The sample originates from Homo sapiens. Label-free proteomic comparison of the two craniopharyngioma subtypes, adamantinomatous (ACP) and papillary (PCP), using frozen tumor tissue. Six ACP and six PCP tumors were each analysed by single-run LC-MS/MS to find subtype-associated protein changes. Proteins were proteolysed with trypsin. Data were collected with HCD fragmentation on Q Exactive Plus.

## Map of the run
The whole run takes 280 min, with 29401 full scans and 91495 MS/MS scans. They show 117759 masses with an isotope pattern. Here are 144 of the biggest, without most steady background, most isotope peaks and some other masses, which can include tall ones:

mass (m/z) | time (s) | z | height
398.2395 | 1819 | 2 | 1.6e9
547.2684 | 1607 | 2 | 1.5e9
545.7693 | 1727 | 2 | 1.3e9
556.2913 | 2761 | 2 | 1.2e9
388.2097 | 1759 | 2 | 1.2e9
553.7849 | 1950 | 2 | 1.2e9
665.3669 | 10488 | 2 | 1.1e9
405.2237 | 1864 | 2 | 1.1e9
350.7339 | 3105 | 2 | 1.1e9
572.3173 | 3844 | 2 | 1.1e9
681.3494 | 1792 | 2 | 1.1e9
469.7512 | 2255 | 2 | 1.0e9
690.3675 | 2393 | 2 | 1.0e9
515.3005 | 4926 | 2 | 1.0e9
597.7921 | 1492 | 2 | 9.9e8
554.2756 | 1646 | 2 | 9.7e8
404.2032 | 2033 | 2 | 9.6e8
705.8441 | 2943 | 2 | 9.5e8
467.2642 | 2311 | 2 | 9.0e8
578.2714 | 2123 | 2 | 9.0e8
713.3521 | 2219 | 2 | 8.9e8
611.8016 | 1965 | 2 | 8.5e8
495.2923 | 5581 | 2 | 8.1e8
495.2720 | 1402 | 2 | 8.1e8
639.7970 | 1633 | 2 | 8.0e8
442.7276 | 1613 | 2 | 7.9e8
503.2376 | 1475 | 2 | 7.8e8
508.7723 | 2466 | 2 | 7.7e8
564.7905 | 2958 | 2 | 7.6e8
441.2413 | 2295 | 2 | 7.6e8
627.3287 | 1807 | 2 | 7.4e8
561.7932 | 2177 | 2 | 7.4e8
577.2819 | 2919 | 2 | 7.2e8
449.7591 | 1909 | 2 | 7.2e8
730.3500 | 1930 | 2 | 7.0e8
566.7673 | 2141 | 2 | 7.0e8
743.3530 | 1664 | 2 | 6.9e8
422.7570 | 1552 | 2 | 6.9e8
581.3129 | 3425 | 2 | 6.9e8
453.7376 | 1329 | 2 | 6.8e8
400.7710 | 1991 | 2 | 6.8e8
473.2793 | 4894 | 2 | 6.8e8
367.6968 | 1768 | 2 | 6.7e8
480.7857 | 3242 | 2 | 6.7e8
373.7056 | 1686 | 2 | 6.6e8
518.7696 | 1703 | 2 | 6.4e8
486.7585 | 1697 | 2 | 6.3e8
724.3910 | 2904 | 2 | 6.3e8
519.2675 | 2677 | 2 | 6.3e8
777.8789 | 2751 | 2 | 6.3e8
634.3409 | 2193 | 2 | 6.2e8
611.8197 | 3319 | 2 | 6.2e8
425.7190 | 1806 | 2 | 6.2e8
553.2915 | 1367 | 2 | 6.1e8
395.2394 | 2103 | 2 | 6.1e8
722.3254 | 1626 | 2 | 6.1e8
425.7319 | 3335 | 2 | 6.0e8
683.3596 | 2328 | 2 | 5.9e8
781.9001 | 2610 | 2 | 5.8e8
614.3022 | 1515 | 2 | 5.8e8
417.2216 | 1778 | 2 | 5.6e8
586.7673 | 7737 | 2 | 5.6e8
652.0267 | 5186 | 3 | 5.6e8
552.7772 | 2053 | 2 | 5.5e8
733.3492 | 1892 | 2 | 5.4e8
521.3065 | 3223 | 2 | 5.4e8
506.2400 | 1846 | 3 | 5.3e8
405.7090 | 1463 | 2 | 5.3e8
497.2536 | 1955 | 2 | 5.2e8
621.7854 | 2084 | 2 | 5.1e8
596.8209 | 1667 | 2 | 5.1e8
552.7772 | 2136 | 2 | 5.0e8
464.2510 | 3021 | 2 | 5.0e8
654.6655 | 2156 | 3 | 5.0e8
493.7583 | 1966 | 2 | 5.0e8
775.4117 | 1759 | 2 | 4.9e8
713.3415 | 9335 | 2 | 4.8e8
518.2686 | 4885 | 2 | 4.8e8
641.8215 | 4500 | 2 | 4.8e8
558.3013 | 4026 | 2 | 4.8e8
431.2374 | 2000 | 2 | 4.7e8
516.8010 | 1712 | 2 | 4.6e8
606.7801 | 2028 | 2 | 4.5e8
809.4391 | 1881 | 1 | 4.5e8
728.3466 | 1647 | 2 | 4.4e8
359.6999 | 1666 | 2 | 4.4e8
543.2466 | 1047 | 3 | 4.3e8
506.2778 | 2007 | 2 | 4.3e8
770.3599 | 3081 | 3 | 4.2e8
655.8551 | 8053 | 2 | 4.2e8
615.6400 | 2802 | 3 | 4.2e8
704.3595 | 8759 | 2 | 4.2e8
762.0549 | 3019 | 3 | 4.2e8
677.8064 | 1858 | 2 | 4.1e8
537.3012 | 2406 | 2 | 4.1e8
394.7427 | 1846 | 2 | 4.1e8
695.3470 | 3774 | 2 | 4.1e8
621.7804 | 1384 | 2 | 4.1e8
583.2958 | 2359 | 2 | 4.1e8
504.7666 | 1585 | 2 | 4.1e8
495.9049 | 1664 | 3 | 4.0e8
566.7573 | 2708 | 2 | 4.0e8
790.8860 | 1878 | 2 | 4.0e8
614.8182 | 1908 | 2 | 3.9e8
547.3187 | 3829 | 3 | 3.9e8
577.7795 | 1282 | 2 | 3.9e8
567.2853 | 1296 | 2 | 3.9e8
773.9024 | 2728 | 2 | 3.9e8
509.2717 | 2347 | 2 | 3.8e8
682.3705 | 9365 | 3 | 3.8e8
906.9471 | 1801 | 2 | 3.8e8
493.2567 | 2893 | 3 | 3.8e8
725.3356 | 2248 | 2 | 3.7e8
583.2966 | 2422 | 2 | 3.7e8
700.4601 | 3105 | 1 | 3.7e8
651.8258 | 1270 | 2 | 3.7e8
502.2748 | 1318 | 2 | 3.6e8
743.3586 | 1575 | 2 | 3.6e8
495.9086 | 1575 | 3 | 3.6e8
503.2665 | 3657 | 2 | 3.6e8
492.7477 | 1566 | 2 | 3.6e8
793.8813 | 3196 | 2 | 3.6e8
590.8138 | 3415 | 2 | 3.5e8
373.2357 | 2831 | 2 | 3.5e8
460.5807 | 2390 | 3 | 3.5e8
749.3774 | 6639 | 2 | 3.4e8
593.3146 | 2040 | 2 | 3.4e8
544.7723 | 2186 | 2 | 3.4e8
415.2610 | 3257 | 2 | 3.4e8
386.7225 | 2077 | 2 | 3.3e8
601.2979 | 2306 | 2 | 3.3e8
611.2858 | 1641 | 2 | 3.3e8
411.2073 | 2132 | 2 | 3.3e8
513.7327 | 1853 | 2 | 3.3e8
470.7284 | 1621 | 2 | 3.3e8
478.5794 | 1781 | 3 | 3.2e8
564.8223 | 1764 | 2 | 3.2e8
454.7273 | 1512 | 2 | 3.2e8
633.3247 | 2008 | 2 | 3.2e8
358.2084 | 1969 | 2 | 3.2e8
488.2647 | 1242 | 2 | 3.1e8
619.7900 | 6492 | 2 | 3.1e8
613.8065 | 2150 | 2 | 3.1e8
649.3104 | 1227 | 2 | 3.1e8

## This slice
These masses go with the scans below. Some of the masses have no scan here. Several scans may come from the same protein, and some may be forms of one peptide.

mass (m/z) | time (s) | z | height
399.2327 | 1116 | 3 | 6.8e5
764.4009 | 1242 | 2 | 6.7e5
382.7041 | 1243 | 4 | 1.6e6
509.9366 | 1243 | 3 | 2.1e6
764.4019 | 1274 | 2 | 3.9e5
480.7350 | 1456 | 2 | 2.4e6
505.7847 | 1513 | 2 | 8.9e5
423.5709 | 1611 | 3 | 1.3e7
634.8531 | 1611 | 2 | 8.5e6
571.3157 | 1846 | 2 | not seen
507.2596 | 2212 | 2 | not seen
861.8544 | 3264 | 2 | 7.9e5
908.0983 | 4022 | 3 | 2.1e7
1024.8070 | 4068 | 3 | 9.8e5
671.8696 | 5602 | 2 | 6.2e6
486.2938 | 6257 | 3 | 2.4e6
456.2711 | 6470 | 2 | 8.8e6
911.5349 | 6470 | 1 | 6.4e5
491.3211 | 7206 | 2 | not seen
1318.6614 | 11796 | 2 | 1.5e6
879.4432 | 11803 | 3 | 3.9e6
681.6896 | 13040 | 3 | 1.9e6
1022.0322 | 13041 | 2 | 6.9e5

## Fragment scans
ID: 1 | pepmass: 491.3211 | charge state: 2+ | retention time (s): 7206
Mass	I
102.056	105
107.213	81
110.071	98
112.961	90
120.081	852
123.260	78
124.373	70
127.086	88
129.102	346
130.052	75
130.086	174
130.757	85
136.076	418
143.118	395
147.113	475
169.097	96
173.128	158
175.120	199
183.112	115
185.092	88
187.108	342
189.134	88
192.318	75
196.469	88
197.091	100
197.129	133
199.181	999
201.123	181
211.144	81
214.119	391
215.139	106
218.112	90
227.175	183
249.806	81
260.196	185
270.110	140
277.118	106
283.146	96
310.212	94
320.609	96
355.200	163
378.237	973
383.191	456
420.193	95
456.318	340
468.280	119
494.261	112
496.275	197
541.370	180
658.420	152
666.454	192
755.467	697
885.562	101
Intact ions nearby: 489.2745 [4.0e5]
Ions assigned: y1 +K at 147.113; y2 +L at 260.196; y7 at 755.467; y7^2 at 378.237; b2 +LL at 227.175; b5 +PGD at 496.275; y1-H2O at 129.102; y1-NH3 at 130.086; a2 at 199.181; a5 at 468.280; internal PGD at 270.110; internal LPGD at 383.191
Candidate peptides:
* LLPGDIILK (strong, 85%)

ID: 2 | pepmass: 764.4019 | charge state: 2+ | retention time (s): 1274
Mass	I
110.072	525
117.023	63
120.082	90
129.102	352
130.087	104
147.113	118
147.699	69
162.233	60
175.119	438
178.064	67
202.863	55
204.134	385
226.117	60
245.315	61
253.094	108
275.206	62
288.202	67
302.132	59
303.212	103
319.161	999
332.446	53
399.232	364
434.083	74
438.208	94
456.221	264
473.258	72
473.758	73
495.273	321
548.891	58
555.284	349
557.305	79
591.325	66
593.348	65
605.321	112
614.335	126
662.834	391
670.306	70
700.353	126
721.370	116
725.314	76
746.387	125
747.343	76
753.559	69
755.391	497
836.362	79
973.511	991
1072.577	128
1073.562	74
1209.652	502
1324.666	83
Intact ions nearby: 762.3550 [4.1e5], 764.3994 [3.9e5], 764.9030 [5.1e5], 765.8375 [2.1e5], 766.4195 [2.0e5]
Ions assigned: y1 +K at 147.113; y2 +G at 204.134; y3 +D at 319.161; y4 +H at 456.221; y5 +V at 555.284; y6 +D at 670.306; b3 +Q(deam)IR at 399.232; b8 at 973.511; b9 +V at 1072.577; b10 +H at 1209.652; b10^2 at 605.321; b11 +D at 1324.666; b11^2 at 662.834; y1-H2O at 129.102; y1-NH3 at 130.087; y3-NH3 at 302.132; y4-H2O at 438.208; precursor-H2O^2 at 755.391; internal HD at 253.094; immonium H at 110.072
Candidate peptides:
* Q(deam)IRTKVMDVHDGK (moderate, 70%)

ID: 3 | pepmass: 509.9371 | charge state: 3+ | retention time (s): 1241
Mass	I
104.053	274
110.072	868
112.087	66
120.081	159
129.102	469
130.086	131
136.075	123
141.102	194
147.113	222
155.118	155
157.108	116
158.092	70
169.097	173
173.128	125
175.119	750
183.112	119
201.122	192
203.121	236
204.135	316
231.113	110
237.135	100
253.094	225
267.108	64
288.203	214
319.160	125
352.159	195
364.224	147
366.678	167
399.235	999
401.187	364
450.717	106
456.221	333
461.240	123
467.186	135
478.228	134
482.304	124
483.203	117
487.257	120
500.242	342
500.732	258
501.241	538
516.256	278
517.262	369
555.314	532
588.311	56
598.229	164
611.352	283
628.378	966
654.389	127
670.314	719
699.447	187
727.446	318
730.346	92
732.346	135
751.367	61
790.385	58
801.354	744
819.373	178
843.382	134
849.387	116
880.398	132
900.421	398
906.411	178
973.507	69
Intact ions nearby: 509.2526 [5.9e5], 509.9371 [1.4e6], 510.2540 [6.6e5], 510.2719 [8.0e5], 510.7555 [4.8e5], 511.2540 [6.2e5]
Ions assigned: y1 +K at 147.113; y2 +G at 204.135; y3 +D at 319.160; y4 +H at 456.221; y6 +DV at 670.314; y7 +M at 801.354; y7^2 at 401.187; y8 +V at 900.421; y8^2 at 450.717; b3 +Q(deam)IR at 399.235; b5 +TK at 628.378; b6 +V at 727.446; b6^2 at 364.224; b8 +MD at 973.507; b8^2 at 487.257; y1-H2O at 129.102; y1-NH3 at 130.086; b5-NH3 at 611.352; a6 at 699.447; internal VH at 237.135; internal HD at 253.094; internal DVH at 352.159; internal DVHD at 467.186; internal MDVH at 483.203; immonium M at 104.053; immonium H at 110.072; immonium R-NH3 at 112.087
Candidate peptides:
* Q(deam)IRTKVMDVHDGK (strong, 85%)

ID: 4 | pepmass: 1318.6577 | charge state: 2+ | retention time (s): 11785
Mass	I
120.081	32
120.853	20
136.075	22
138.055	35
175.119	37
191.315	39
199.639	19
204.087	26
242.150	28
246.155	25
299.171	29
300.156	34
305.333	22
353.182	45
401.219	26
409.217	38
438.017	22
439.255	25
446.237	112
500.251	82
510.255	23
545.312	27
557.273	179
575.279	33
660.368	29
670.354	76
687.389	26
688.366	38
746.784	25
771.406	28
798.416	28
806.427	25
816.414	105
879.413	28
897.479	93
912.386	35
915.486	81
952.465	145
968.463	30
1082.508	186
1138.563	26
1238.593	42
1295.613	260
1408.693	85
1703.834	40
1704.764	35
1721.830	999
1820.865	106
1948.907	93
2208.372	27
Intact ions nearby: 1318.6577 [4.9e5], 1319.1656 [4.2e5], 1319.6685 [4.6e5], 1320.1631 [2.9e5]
Ions assigned: y1 +R at 175.119; y2 +A at 246.155; y3 +Y at 409.217; y7 at 912.386; y9 +GL at 1082.508; y11 +GV at 1238.593; y12 +G at 1295.613; y13 +L at 1408.693; y16 +PSE at 1721.830; y17 +V at 1820.865; y18 +Q at 1948.907; b3 +ELG at 300.156; b6 +AFG at 575.279; b7 +L at 688.366; b8 +Q at 816.414; b9 +V at 915.486; y16-H2O at 1703.834; y16-NH3 at 1704.764; b4-H2O at 353.182; b5-H2O at 500.251; b6-H2O at 557.273; b7-H2O at 670.354; b8-H2O at 798.416; b9-H2O at 897.479; a7 at 660.368; internal LQ at 242.150; internal GLQ at 299.171; internal FGLQ at 446.237; immonium F at 120.081; immonium Y at 136.075
Candidate peptides:
* ELGAFGLQVPSELGGVGLC(cam)NTQYAR (very strong, 99%)

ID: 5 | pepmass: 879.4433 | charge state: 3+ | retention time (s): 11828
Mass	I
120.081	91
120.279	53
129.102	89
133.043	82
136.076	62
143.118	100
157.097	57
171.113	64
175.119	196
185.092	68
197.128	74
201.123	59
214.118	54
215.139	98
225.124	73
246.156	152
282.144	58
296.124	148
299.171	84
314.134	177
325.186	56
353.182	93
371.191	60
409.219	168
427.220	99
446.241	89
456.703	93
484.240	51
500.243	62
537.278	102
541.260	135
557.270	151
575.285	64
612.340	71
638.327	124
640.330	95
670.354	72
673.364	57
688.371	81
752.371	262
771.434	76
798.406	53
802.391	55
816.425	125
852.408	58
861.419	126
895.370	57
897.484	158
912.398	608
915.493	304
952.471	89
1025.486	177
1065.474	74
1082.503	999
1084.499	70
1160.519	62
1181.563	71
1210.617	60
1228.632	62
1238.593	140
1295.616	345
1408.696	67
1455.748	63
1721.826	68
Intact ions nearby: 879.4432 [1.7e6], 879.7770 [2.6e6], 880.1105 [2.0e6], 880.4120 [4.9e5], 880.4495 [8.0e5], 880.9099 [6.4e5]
Same neutral mass as scan 4, in a different charge state. Shared peaks include that scan's y2, y3, y7, y9, y11, y12, y13 and y16.
Ions assigned: y1 +R at 175.119; y2 +A at 246.156; y3 +Y at 409.219; y4 +Q at 537.278; y5 +T at 638.327; y6 +N at 752.371; y7 +C(cam) at 912.398; y7^2 at 456.703; y8 +L at 1025.486; y9 +G at 1082.503; y10 +V at 1181.563; y11 +G at 1238.593; y12 +G at 1295.616; y13 +L at 1408.696; y16 +PSE at 1721.826; y16^2 at 861.419; b4 at 371.191; b6 +FG at 575.285; b7 +L at 688.371; b8 +Q at 816.425; b9 +V at 915.493; b15 at 1455.748; y7-NH3 at 895.370; y9-NH3 at 1065.474; y16-H2O^2 at 852.408; b2-H2O at 225.124; b3-H2O at 282.144; b4-H2O at 353.182; b6-H2O at 557.270; b7-H2O at 670.354; b9-H2O at 897.484; b12-H2O at 1210.617; a2 at 215.139; internal GV-CO at 129.102; internal LG-CO at 143.118; internal GV at 157.097; internal LG at 171.113; internal PS at 185.092; internal VP at 197.128; internal GGV at 214.118; internal PSE-H2O at 296.124; internal GLQ at 299.171; internal PSE at 314.134; internal QVP at 325.186; internal PSEL at 427.220; internal FGLQ at 446.241; internal PSELG at 484.240; internal PSELGG at 541.260; immonium F at 120.081; immonium C(cam) at 133.043; immonium Y at 136.076
Candidate peptides:
* ELGAFGLQVPSELGGVGLC(cam)NTQYAR (very strong, 99%)

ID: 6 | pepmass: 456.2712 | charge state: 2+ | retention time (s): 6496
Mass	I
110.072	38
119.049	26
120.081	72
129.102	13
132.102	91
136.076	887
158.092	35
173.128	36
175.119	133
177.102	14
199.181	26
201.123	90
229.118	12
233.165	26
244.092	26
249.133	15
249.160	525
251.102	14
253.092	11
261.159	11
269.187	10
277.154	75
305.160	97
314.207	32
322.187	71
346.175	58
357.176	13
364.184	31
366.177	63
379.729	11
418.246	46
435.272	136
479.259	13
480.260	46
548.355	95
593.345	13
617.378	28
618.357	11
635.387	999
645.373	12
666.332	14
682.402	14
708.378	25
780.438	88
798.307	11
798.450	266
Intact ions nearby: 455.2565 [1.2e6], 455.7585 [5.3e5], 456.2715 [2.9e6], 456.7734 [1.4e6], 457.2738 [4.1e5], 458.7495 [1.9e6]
Ions assigned: y1 +R at 175.119; y2 +F at 322.187; y3 +L at 435.272; y4 +L at 548.355; y5 +S at 635.387; y6 +Y at 798.450; b2 +LY at 277.154; b3 +S at 364.184; y1-NH3 at 158.092; y2-NH3 at 305.160; y3-NH3 at 418.246; y5-H2O at 617.378; y5-NH3 at 618.357; y6-H2O at 780.438; b3-H2O at 346.175; a2 at 249.160; internal SL-CO at 173.128; internal SL at 201.123; internal LF-CO at 233.165; internal YS at 251.102; internal LF at 261.159; internal SLL at 314.207; immonium F at 120.081; immonium Y at 136.076
Candidate peptides:
* LYSLLFR (very strong, 99%)

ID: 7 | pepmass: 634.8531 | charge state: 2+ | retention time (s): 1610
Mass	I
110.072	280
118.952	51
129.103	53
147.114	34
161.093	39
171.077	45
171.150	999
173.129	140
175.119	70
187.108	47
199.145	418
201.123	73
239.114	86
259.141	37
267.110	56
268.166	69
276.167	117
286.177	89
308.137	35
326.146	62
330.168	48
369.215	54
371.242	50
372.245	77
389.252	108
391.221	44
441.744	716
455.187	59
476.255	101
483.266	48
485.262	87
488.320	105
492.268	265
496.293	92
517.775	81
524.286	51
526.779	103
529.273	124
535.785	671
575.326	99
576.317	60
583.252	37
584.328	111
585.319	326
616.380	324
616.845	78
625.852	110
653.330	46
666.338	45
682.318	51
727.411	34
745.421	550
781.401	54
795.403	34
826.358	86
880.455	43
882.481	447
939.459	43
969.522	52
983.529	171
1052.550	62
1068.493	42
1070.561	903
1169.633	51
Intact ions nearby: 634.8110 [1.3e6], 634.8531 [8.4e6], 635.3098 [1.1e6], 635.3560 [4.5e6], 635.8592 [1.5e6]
Ions assigned: y2 +RT at 276.167; y3 +L at 389.252; y4 +V at 488.320; y5 +Q at 616.380; y6 +E at 745.421; y7 +H at 882.481; y7^2 at 441.744; y8 +T at 983.529; y8^2 at 492.268; y9 +S at 1070.561; y9^2 at 535.785; y10 +V at 1169.633; y10^2 at 585.319; b2 +VV at 199.145; b3 +S at 286.177; b5 +TH at 524.286; b6 +E at 653.330; b8 +QV at 880.455; b10^2 +LR at 575.326; y2-NH3 at 259.141; y3-H2O at 371.242; y6-H2O at 727.411; y8-H2O^2 at 483.266; y9-H2O at 1052.550; y9-H2O^2 at 526.779; y10-H2O^2 at 576.317; b3-H2O at 268.166; b4-H2O at 369.215; a2 at 171.150; precursor-H2O^2 at 625.852; internal VS at 187.108; internal TH at 239.114; internal HE at 267.110; internal STH-H2O at 308.137; internal STH at 326.146; internal STHE at 455.187; immonium H at 110.072
Candidate peptides:
* VVSTHEQVLRT (very strong, 99%)

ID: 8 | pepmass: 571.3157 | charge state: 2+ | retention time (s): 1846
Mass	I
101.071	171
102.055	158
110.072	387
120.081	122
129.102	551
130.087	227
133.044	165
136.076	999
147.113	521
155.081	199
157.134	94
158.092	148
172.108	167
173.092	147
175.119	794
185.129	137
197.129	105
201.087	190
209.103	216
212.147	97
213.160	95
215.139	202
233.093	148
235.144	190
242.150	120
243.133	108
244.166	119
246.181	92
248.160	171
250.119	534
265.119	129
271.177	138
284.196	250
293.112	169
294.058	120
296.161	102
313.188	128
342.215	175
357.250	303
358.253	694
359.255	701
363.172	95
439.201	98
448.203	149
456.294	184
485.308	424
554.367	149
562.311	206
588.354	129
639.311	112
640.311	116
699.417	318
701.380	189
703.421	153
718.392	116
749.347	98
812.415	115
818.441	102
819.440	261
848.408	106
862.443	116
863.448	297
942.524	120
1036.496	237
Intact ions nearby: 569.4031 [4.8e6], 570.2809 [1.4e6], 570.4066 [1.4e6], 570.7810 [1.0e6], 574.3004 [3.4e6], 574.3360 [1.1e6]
Ions assigned: y1 +K at 147.113; y2 +V at 246.181; y5 +PAA at 485.308; y7 +TD at 701.380; y9 +LQ at 942.524; b3 +QAL at 313.188; y1-H2O at 129.102; y1-NH3 at 130.087; y8-NH3 at 812.415; b3-NH3 at 296.161; b6-H2O at 639.311; a1 at 101.071; a2 at 172.108; precursor-H2O^2 at 562.311
Candidate peptides:
* QALQTDPAAVK (very strong, 99%)

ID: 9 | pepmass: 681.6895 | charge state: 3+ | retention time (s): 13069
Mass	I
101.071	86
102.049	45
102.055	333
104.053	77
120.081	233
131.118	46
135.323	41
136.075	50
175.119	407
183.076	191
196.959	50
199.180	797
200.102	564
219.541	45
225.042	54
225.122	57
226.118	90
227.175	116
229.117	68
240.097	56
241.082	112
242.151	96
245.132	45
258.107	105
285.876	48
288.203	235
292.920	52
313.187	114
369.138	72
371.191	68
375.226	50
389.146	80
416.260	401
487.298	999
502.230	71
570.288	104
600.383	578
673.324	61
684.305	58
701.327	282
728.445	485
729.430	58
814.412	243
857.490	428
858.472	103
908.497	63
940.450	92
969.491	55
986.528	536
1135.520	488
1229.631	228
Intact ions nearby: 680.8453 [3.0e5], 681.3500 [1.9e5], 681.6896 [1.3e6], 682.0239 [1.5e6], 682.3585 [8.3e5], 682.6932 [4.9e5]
Ions assigned: y1 +R at 175.119; y2 +L at 288.203; y3 +Q at 416.260; y4 +A at 487.298; y5 +L at 600.383; y6 +Q at 728.445; y7 +E at 857.490; y8 +E at 986.528; b2 +AQ at 200.102; b3 +I at 313.187; b5 +QE at 570.288; b6 +M at 701.327; b7 +I at 814.412; y8-NH3 at 969.491; b2-NH3 at 183.076; b6-NH3 at 684.305; b9-H2O at 940.450; internal VE at 229.117; internal QE-H2O at 240.097; internal QI at 242.151; internal MI at 245.132; internal QE at 258.107; internal IQE at 371.191; internal QEM at 389.146; internal IQEM at 502.230; immonium Q at 101.071; immonium E at 102.055; immonium M at 104.053
Candidate peptides:
* AQIQEMIGSVEEQLAQLR (very strong, 99%)

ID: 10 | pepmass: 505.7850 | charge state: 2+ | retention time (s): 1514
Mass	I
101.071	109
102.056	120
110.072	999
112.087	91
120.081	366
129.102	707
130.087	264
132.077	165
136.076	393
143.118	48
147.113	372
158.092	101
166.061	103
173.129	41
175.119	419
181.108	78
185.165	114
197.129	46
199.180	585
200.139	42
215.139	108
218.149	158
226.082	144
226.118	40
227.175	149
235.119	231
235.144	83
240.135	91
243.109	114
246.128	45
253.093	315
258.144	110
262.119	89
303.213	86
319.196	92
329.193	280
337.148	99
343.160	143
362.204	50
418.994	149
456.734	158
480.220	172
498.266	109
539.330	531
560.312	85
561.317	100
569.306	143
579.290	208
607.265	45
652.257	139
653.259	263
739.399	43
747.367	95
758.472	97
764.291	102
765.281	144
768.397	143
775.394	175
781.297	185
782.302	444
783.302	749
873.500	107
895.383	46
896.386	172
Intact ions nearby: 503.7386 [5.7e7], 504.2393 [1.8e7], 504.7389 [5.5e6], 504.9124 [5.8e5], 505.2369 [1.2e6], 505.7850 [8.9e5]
Ions assigned: y1 +K at 147.113; y2 +A at 218.149; y3 +T at 319.196; y7 at 758.472; y8 +D at 873.500; b2 +HD at 253.093; b4 +VQ at 480.220; b5 +V at 579.290; y1-H2O at 129.102; y1-NH3 at 130.087; y2-H2O at 200.139; internal DVQ at 343.160; immonium Q at 101.071; immonium H at 110.072
Candidate peptides:
* HDVQVLTAK (very strong, 99%)

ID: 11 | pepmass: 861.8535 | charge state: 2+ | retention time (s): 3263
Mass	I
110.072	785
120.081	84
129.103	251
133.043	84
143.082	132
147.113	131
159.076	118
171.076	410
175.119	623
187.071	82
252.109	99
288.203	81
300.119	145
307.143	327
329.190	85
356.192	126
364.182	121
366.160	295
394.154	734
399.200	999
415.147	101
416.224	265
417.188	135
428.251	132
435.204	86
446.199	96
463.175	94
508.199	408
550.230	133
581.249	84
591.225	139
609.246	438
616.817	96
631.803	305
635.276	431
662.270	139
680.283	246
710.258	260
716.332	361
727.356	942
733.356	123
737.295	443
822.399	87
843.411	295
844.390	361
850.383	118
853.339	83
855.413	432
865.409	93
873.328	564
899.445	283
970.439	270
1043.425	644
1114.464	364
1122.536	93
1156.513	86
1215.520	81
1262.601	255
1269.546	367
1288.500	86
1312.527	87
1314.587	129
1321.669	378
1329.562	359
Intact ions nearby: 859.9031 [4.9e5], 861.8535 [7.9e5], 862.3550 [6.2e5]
Ions assigned: y1 +K at 147.113; y2 +C(cam) at 307.143; y3 +Q at 435.204; y4 +D at 550.230; y5 +C(cam) at 710.258; y6 +Y at 873.328; y8 +GI at 1043.425; y9 +A at 1114.464; y10 +T at 1215.520; y11 +N at 1329.562; b3 +C(pyrocam)IH at 394.154; b4 +N at 508.199; b5 +T at 609.246; b6 +A at 680.283; b7 +G at 737.295; b8 +I at 850.383; b11 +YC(cam)D at 1288.500; y1-H2O at 129.103; y11-NH3 at 1312.527; b5-H2O at 591.225; b6-H2O at 662.270; b8-NH3^2 at 417.188; a3 at 366.160; a5 at 581.249; a8 at 822.399; precursor-NH3^2 at 853.339; internal HN at 252.109; immonium H at 110.072; immonium C(cam) at 133.043
Candidate peptides:
* C(pyrocam)IHNTAGIYC(cam)DQC(cam)K (moderate, 70%)

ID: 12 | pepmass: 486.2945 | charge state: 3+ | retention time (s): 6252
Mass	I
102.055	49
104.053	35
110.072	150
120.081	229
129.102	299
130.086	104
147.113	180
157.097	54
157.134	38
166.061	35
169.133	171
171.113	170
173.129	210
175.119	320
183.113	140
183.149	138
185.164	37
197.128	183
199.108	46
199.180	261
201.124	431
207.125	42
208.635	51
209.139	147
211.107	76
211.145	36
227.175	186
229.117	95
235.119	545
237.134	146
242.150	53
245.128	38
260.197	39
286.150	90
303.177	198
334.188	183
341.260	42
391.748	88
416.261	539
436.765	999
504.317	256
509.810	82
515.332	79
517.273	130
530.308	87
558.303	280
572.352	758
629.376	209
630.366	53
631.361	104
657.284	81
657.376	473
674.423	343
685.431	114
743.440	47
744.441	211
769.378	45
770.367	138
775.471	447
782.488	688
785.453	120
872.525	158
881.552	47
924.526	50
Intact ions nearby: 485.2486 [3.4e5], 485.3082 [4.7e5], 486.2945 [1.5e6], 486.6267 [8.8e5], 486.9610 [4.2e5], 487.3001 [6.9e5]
Ions assigned: y1 +R at 175.119; y2 +Q at 303.177; y3 +I at 416.261; y3^2 at 208.635; y4 +V at 515.332; y5 +G at 572.352; y6 +L at 685.431; y7 +P at 782.488; y7^2 at 391.748; y8 +V at 881.552; y9^2 +H at 509.810; b2 +EV at 229.117; y2-NH3 at 286.150; b2-H2O at 211.107; b5-H2O at 558.303; b6-H2O at 657.376; b9-H2O at 924.526; a1 at 102.055; a2 at 201.124; internal PHV at 334.188; immonium H at 110.072
Candidate peptides:
* EVLPHVPLGVIQR (very strong, 99%)

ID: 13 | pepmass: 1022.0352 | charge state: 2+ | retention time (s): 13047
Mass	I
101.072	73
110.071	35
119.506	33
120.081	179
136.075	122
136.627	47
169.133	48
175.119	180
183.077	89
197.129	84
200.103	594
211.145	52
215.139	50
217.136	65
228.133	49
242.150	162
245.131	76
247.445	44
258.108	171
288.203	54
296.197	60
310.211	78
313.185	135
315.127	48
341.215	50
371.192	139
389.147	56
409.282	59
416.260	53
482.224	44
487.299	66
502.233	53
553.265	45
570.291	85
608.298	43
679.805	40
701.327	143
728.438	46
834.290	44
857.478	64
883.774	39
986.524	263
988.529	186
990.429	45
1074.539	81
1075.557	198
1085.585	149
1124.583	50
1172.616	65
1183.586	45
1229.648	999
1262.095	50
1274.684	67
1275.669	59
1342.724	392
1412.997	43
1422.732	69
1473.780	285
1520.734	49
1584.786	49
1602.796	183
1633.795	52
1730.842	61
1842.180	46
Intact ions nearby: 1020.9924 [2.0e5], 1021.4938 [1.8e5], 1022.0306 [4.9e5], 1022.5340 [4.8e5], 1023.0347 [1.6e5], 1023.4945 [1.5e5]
The same neutral mass as scan 9, at another charge and at about the same time. Recurring here: scan 9's b6, y1, y2, y3, y4, y6, y7 and y8.
Ions assigned: y1 +R at 175.119; y2 +L at 288.203; y3 +Q at 416.260; y4 +A at 487.299; y6 +QL at 728.438; y7 +E at 857.478; y8 +E at 986.524; y9 +V at 1085.585; y10 +S at 1172.616; y11 +G at 1229.648; y12 +I at 1342.724; y13 +M at 1473.780; y14 +E at 1602.796; y15 +Q at 1730.842; b2 +AQ at 200.103; b3 +I at 313.185; b5 +QE at 570.291; b6 +M at 701.327; y14-H2O at 1584.786; b2-NH3 at 183.077; b5-NH3 at 553.265; internal MI-CO at 217.136; internal QI at 242.150; internal MI at 245.131; internal QE at 258.108; internal IQE at 371.192; internal QEM at 389.147; internal IQEM at 502.233; immonium Q at 101.072
Candidate peptides:
* AQIQEMIGSVEEQLAQLR (very strong, 99%)

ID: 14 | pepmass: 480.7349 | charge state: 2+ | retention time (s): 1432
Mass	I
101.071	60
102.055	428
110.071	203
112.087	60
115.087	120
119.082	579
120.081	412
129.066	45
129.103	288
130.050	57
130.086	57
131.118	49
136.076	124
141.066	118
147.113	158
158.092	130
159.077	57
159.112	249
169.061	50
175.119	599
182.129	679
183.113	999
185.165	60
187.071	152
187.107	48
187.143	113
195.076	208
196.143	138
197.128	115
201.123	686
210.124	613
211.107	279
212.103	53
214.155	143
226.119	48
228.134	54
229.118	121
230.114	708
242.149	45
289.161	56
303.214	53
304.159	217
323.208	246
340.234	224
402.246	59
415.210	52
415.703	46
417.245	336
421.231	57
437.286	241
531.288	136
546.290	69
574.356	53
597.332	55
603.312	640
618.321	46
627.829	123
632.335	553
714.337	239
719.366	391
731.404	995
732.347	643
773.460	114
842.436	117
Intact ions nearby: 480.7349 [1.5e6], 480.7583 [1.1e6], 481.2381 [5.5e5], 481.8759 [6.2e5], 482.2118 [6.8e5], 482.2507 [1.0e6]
Ions assigned: y1 +R at 175.119; y2 +E at 304.159; y3 +L at 417.245; y4 +E at 546.290; y5 +G at 603.312; y6 +E at 732.347; b2 +EV at 229.118; y1-NH3 at 158.092; y6-H2O at 714.337; b2-H2O at 211.107; a1 at 102.055; a2 at 201.123; immonium R-NH3 at 112.087
Candidate peptides:
* EVEGELER (very strong, 99%)

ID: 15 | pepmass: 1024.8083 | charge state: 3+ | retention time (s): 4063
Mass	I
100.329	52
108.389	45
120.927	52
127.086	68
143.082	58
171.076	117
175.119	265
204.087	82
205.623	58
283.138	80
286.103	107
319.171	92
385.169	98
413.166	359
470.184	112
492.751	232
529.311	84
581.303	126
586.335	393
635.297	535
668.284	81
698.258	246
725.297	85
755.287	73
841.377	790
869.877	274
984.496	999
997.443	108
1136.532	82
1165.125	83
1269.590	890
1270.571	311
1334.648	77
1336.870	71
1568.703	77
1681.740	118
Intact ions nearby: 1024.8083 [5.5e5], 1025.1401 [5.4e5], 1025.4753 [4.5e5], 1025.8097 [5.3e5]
Ions assigned: y1 +R at 175.119; y3 +GS at 319.171; y5 +PI at 529.311; y6 +G at 586.335; y10 at 984.496; y10^2 at 492.751; y13 +P(ox)GD at 1269.590; y13^2 at 635.297; y16 +P(ox)GE at 1568.703; y17 +P(ox) at 1681.740; y17^2 at 841.377; y18^2 +G at 869.877; y21^2 +GPT at 997.443; b3 +GPQ at 283.138; b6 +GLQ at 581.303; b13 at 1136.532; b15 +PT at 1334.648; a2 at 127.086; internal GP(ox)-CO at 143.082; internal GP(ox) at 171.076; internal P(ox)GD at 286.103; internal TGP(ox)P(ox) at 385.169; internal P(ox)P(ox)GE at 413.166; internal P(ox)GEP(ox)G at 470.184
Candidate peptides:
* GPQGLQGQQGGAGPTGP(ox)P(ox)GEP(ox)GDP(ox)GPMGPIGSR (very weak, 35%)

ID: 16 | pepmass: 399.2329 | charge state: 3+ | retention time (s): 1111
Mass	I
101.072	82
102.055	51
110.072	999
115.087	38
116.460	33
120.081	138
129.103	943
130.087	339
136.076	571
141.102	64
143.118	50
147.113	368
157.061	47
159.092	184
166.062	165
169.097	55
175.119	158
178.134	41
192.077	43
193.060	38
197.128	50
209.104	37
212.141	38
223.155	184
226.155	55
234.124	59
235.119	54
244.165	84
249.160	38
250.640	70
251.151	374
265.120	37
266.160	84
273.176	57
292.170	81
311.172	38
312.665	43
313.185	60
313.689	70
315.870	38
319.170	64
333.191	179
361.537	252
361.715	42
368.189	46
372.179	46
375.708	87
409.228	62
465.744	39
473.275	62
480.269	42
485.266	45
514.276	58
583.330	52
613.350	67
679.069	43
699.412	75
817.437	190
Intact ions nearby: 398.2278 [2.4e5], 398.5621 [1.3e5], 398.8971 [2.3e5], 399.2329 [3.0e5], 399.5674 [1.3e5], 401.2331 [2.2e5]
Ions assigned: y1 +K at 147.113; y2 +W at 333.191; y4 +HI at 583.330; y4^2 at 292.170; y6 +PH at 817.437; y6^2 at 409.228; y7^2 +K at 473.275; y8^3 +H at 361.537; b2 +LH at 251.151; b5 +KPH at 613.350; b6^2 +H at 375.708; y1-H2O at 129.103; y1-NH3 at 130.087; a2 at 223.155; internal KP at 226.155; internal PH at 235.119; internal HK at 266.160; internal PHH at 372.179; immonium H at 110.072; immonium W at 159.092
Candidate peptides:
* LHKPHHIWK (very strong, 99%)

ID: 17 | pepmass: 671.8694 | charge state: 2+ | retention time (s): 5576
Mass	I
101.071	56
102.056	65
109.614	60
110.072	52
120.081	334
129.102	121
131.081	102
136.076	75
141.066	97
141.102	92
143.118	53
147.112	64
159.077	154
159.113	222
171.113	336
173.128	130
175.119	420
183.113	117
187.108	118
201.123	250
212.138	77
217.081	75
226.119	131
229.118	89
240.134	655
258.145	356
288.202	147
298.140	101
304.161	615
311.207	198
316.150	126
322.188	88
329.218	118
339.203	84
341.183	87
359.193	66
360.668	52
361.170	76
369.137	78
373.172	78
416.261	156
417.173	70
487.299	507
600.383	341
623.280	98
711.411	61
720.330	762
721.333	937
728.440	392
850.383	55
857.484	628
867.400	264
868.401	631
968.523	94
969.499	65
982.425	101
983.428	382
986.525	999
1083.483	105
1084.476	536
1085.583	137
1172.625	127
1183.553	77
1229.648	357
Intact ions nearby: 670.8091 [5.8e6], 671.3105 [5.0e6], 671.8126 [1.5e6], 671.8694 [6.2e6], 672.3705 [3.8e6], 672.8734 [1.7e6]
Relative to scan 9, this peptide measures about 700.32 Da lighter. The peaks in common include that scan's y1, y2, y3, y4, y5, y6, y7 and y8.
Ions assigned: y1 +R at 175.119; y2 +L at 288.202; y3 +Q at 416.261; y4 +A at 487.299; y5 +L at 600.383; y6 +Q at 728.440; y7 +E at 857.484; y8 +E at 986.525; y10 +SV at 1172.625; y11 +G at 1229.648; b2 +IG at 171.113; b3 +S at 258.145; y6-NH3 at 711.411; y8-H2O at 968.523; y8-NH3 at 969.499; b3-H2O at 240.134; b4-H2O at 339.203; a2 at 143.118; internal SV-CO at 159.113; internal SV at 187.108; internal VE-CO at 201.123; internal VE at 229.118; internal SVE-H2O at 298.140; internal SVE at 316.150; internal GSVE at 373.172; immonium Q at 101.071; immonium E at 102.056
Candidate peptides:
* IGSVEEQLAQLR (very strong, 99%)

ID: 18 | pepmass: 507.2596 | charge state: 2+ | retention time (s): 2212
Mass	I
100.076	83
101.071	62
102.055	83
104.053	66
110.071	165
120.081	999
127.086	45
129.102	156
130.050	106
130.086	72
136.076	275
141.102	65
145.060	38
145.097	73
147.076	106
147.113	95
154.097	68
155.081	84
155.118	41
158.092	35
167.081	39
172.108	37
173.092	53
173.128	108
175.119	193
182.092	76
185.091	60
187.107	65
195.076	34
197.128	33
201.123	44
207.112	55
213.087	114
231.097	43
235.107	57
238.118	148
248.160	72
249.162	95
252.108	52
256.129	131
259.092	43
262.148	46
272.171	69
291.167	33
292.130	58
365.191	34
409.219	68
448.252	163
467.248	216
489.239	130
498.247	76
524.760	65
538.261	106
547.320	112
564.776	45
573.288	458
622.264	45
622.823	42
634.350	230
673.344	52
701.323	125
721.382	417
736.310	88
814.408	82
Ions assigned: y1 +R at 175.119; y3 +YA at 409.219; y4 +E at 538.261; y5 +Y at 701.323; y6 +L at 814.408; y1-NH3 at 158.092; b2-H2O at 182.092; a1 at 101.071; a2 at 172.108; precursor-H2O^2 at 498.247; immonium E at 102.055; immonium Y at 136.076
Candidate peptides:
* QALYEYAR (strong, 90%)

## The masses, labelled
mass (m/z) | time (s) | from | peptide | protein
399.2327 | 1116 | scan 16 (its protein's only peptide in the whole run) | LHKPHHIWK | SC5D (rests on one peptide)
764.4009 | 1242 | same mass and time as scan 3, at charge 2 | Q(deam)IRTKVMDVHDGK | KRT14 (or a close relative)
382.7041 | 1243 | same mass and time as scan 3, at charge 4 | Q(deam)IRTKVMDVHDGK | KRT14 (or a close relative)
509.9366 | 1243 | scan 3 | Q(deam)IRTKVMDVHDGK | KRT14 (or a close relative)
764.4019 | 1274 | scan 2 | Q(deam)IRTKVMDVHDGK (uncertain) | KRT14 (or a close relative), if the peptide is right
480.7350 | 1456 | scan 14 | EVEGELER | LAMC2
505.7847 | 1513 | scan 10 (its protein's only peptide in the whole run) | HDVQVLTAK | CSPG4 (rests on one peptide)
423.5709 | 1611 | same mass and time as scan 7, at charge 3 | VVSTHEQVLRT | KRT14 (or a close relative)
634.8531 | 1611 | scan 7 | VVSTHEQVLRT | KRT14 (or a close relative)
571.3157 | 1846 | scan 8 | QALQTDPAAVK | MYO9B
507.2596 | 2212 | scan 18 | QALYEYAR | AUP1
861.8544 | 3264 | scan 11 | C(pyrocam)IHNTAGIYC(cam)DQC(cam)K (uncertain) | LAMC2, if the peptide is right
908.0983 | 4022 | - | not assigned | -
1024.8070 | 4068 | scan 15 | GPQGLQGQQGGAGPTGP(ox)P(ox)GEP(ox)GDP(ox)GPMGPIGSR (only a guess) | COL5A2, if the peptide is right
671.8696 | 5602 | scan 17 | IGSVEEQLAQLR | KRT14 (or a close relative)
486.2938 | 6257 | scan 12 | EVLPHVPLGVIQR | AUP1
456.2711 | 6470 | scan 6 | LYSLLFR | UQCR10
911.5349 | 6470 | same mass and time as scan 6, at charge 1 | LYSLLFR | UQCR10
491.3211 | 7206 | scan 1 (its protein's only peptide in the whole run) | LLPGDIILK | LNX1 (rests on one peptide)
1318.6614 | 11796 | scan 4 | ELGAFGLQVPSELGGVGLC(cam)NTQYAR | ACADVL
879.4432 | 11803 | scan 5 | ELGAFGLQVPSELGGVGLC(cam)NTQYAR | ACADVL
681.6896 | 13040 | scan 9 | AQIQEMIGSVEEQLAQLR | KRT14 (or a close relative)
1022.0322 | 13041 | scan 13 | AQIQEMIGSVEEQLAQLR | KRT14 (or a close relative)

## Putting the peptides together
- Scans 3, 7, 9, 13 and 17: 4 peptides of Keratin, type I cytoskeletal 14 (KRT14, P02533). These scans cover residues 371-388 and 447-470 of its 472 residues. 1 of the peptides could also come from a close relative. Scan 2 may belong here too.
- Scans 12 and 18: 2 peptides of Lipid droplet-regulating VLDL assembly factor AUP1 (AUP1, Q9Y679). These scans cover residues 306-318 and 391-398 of its 410 residues.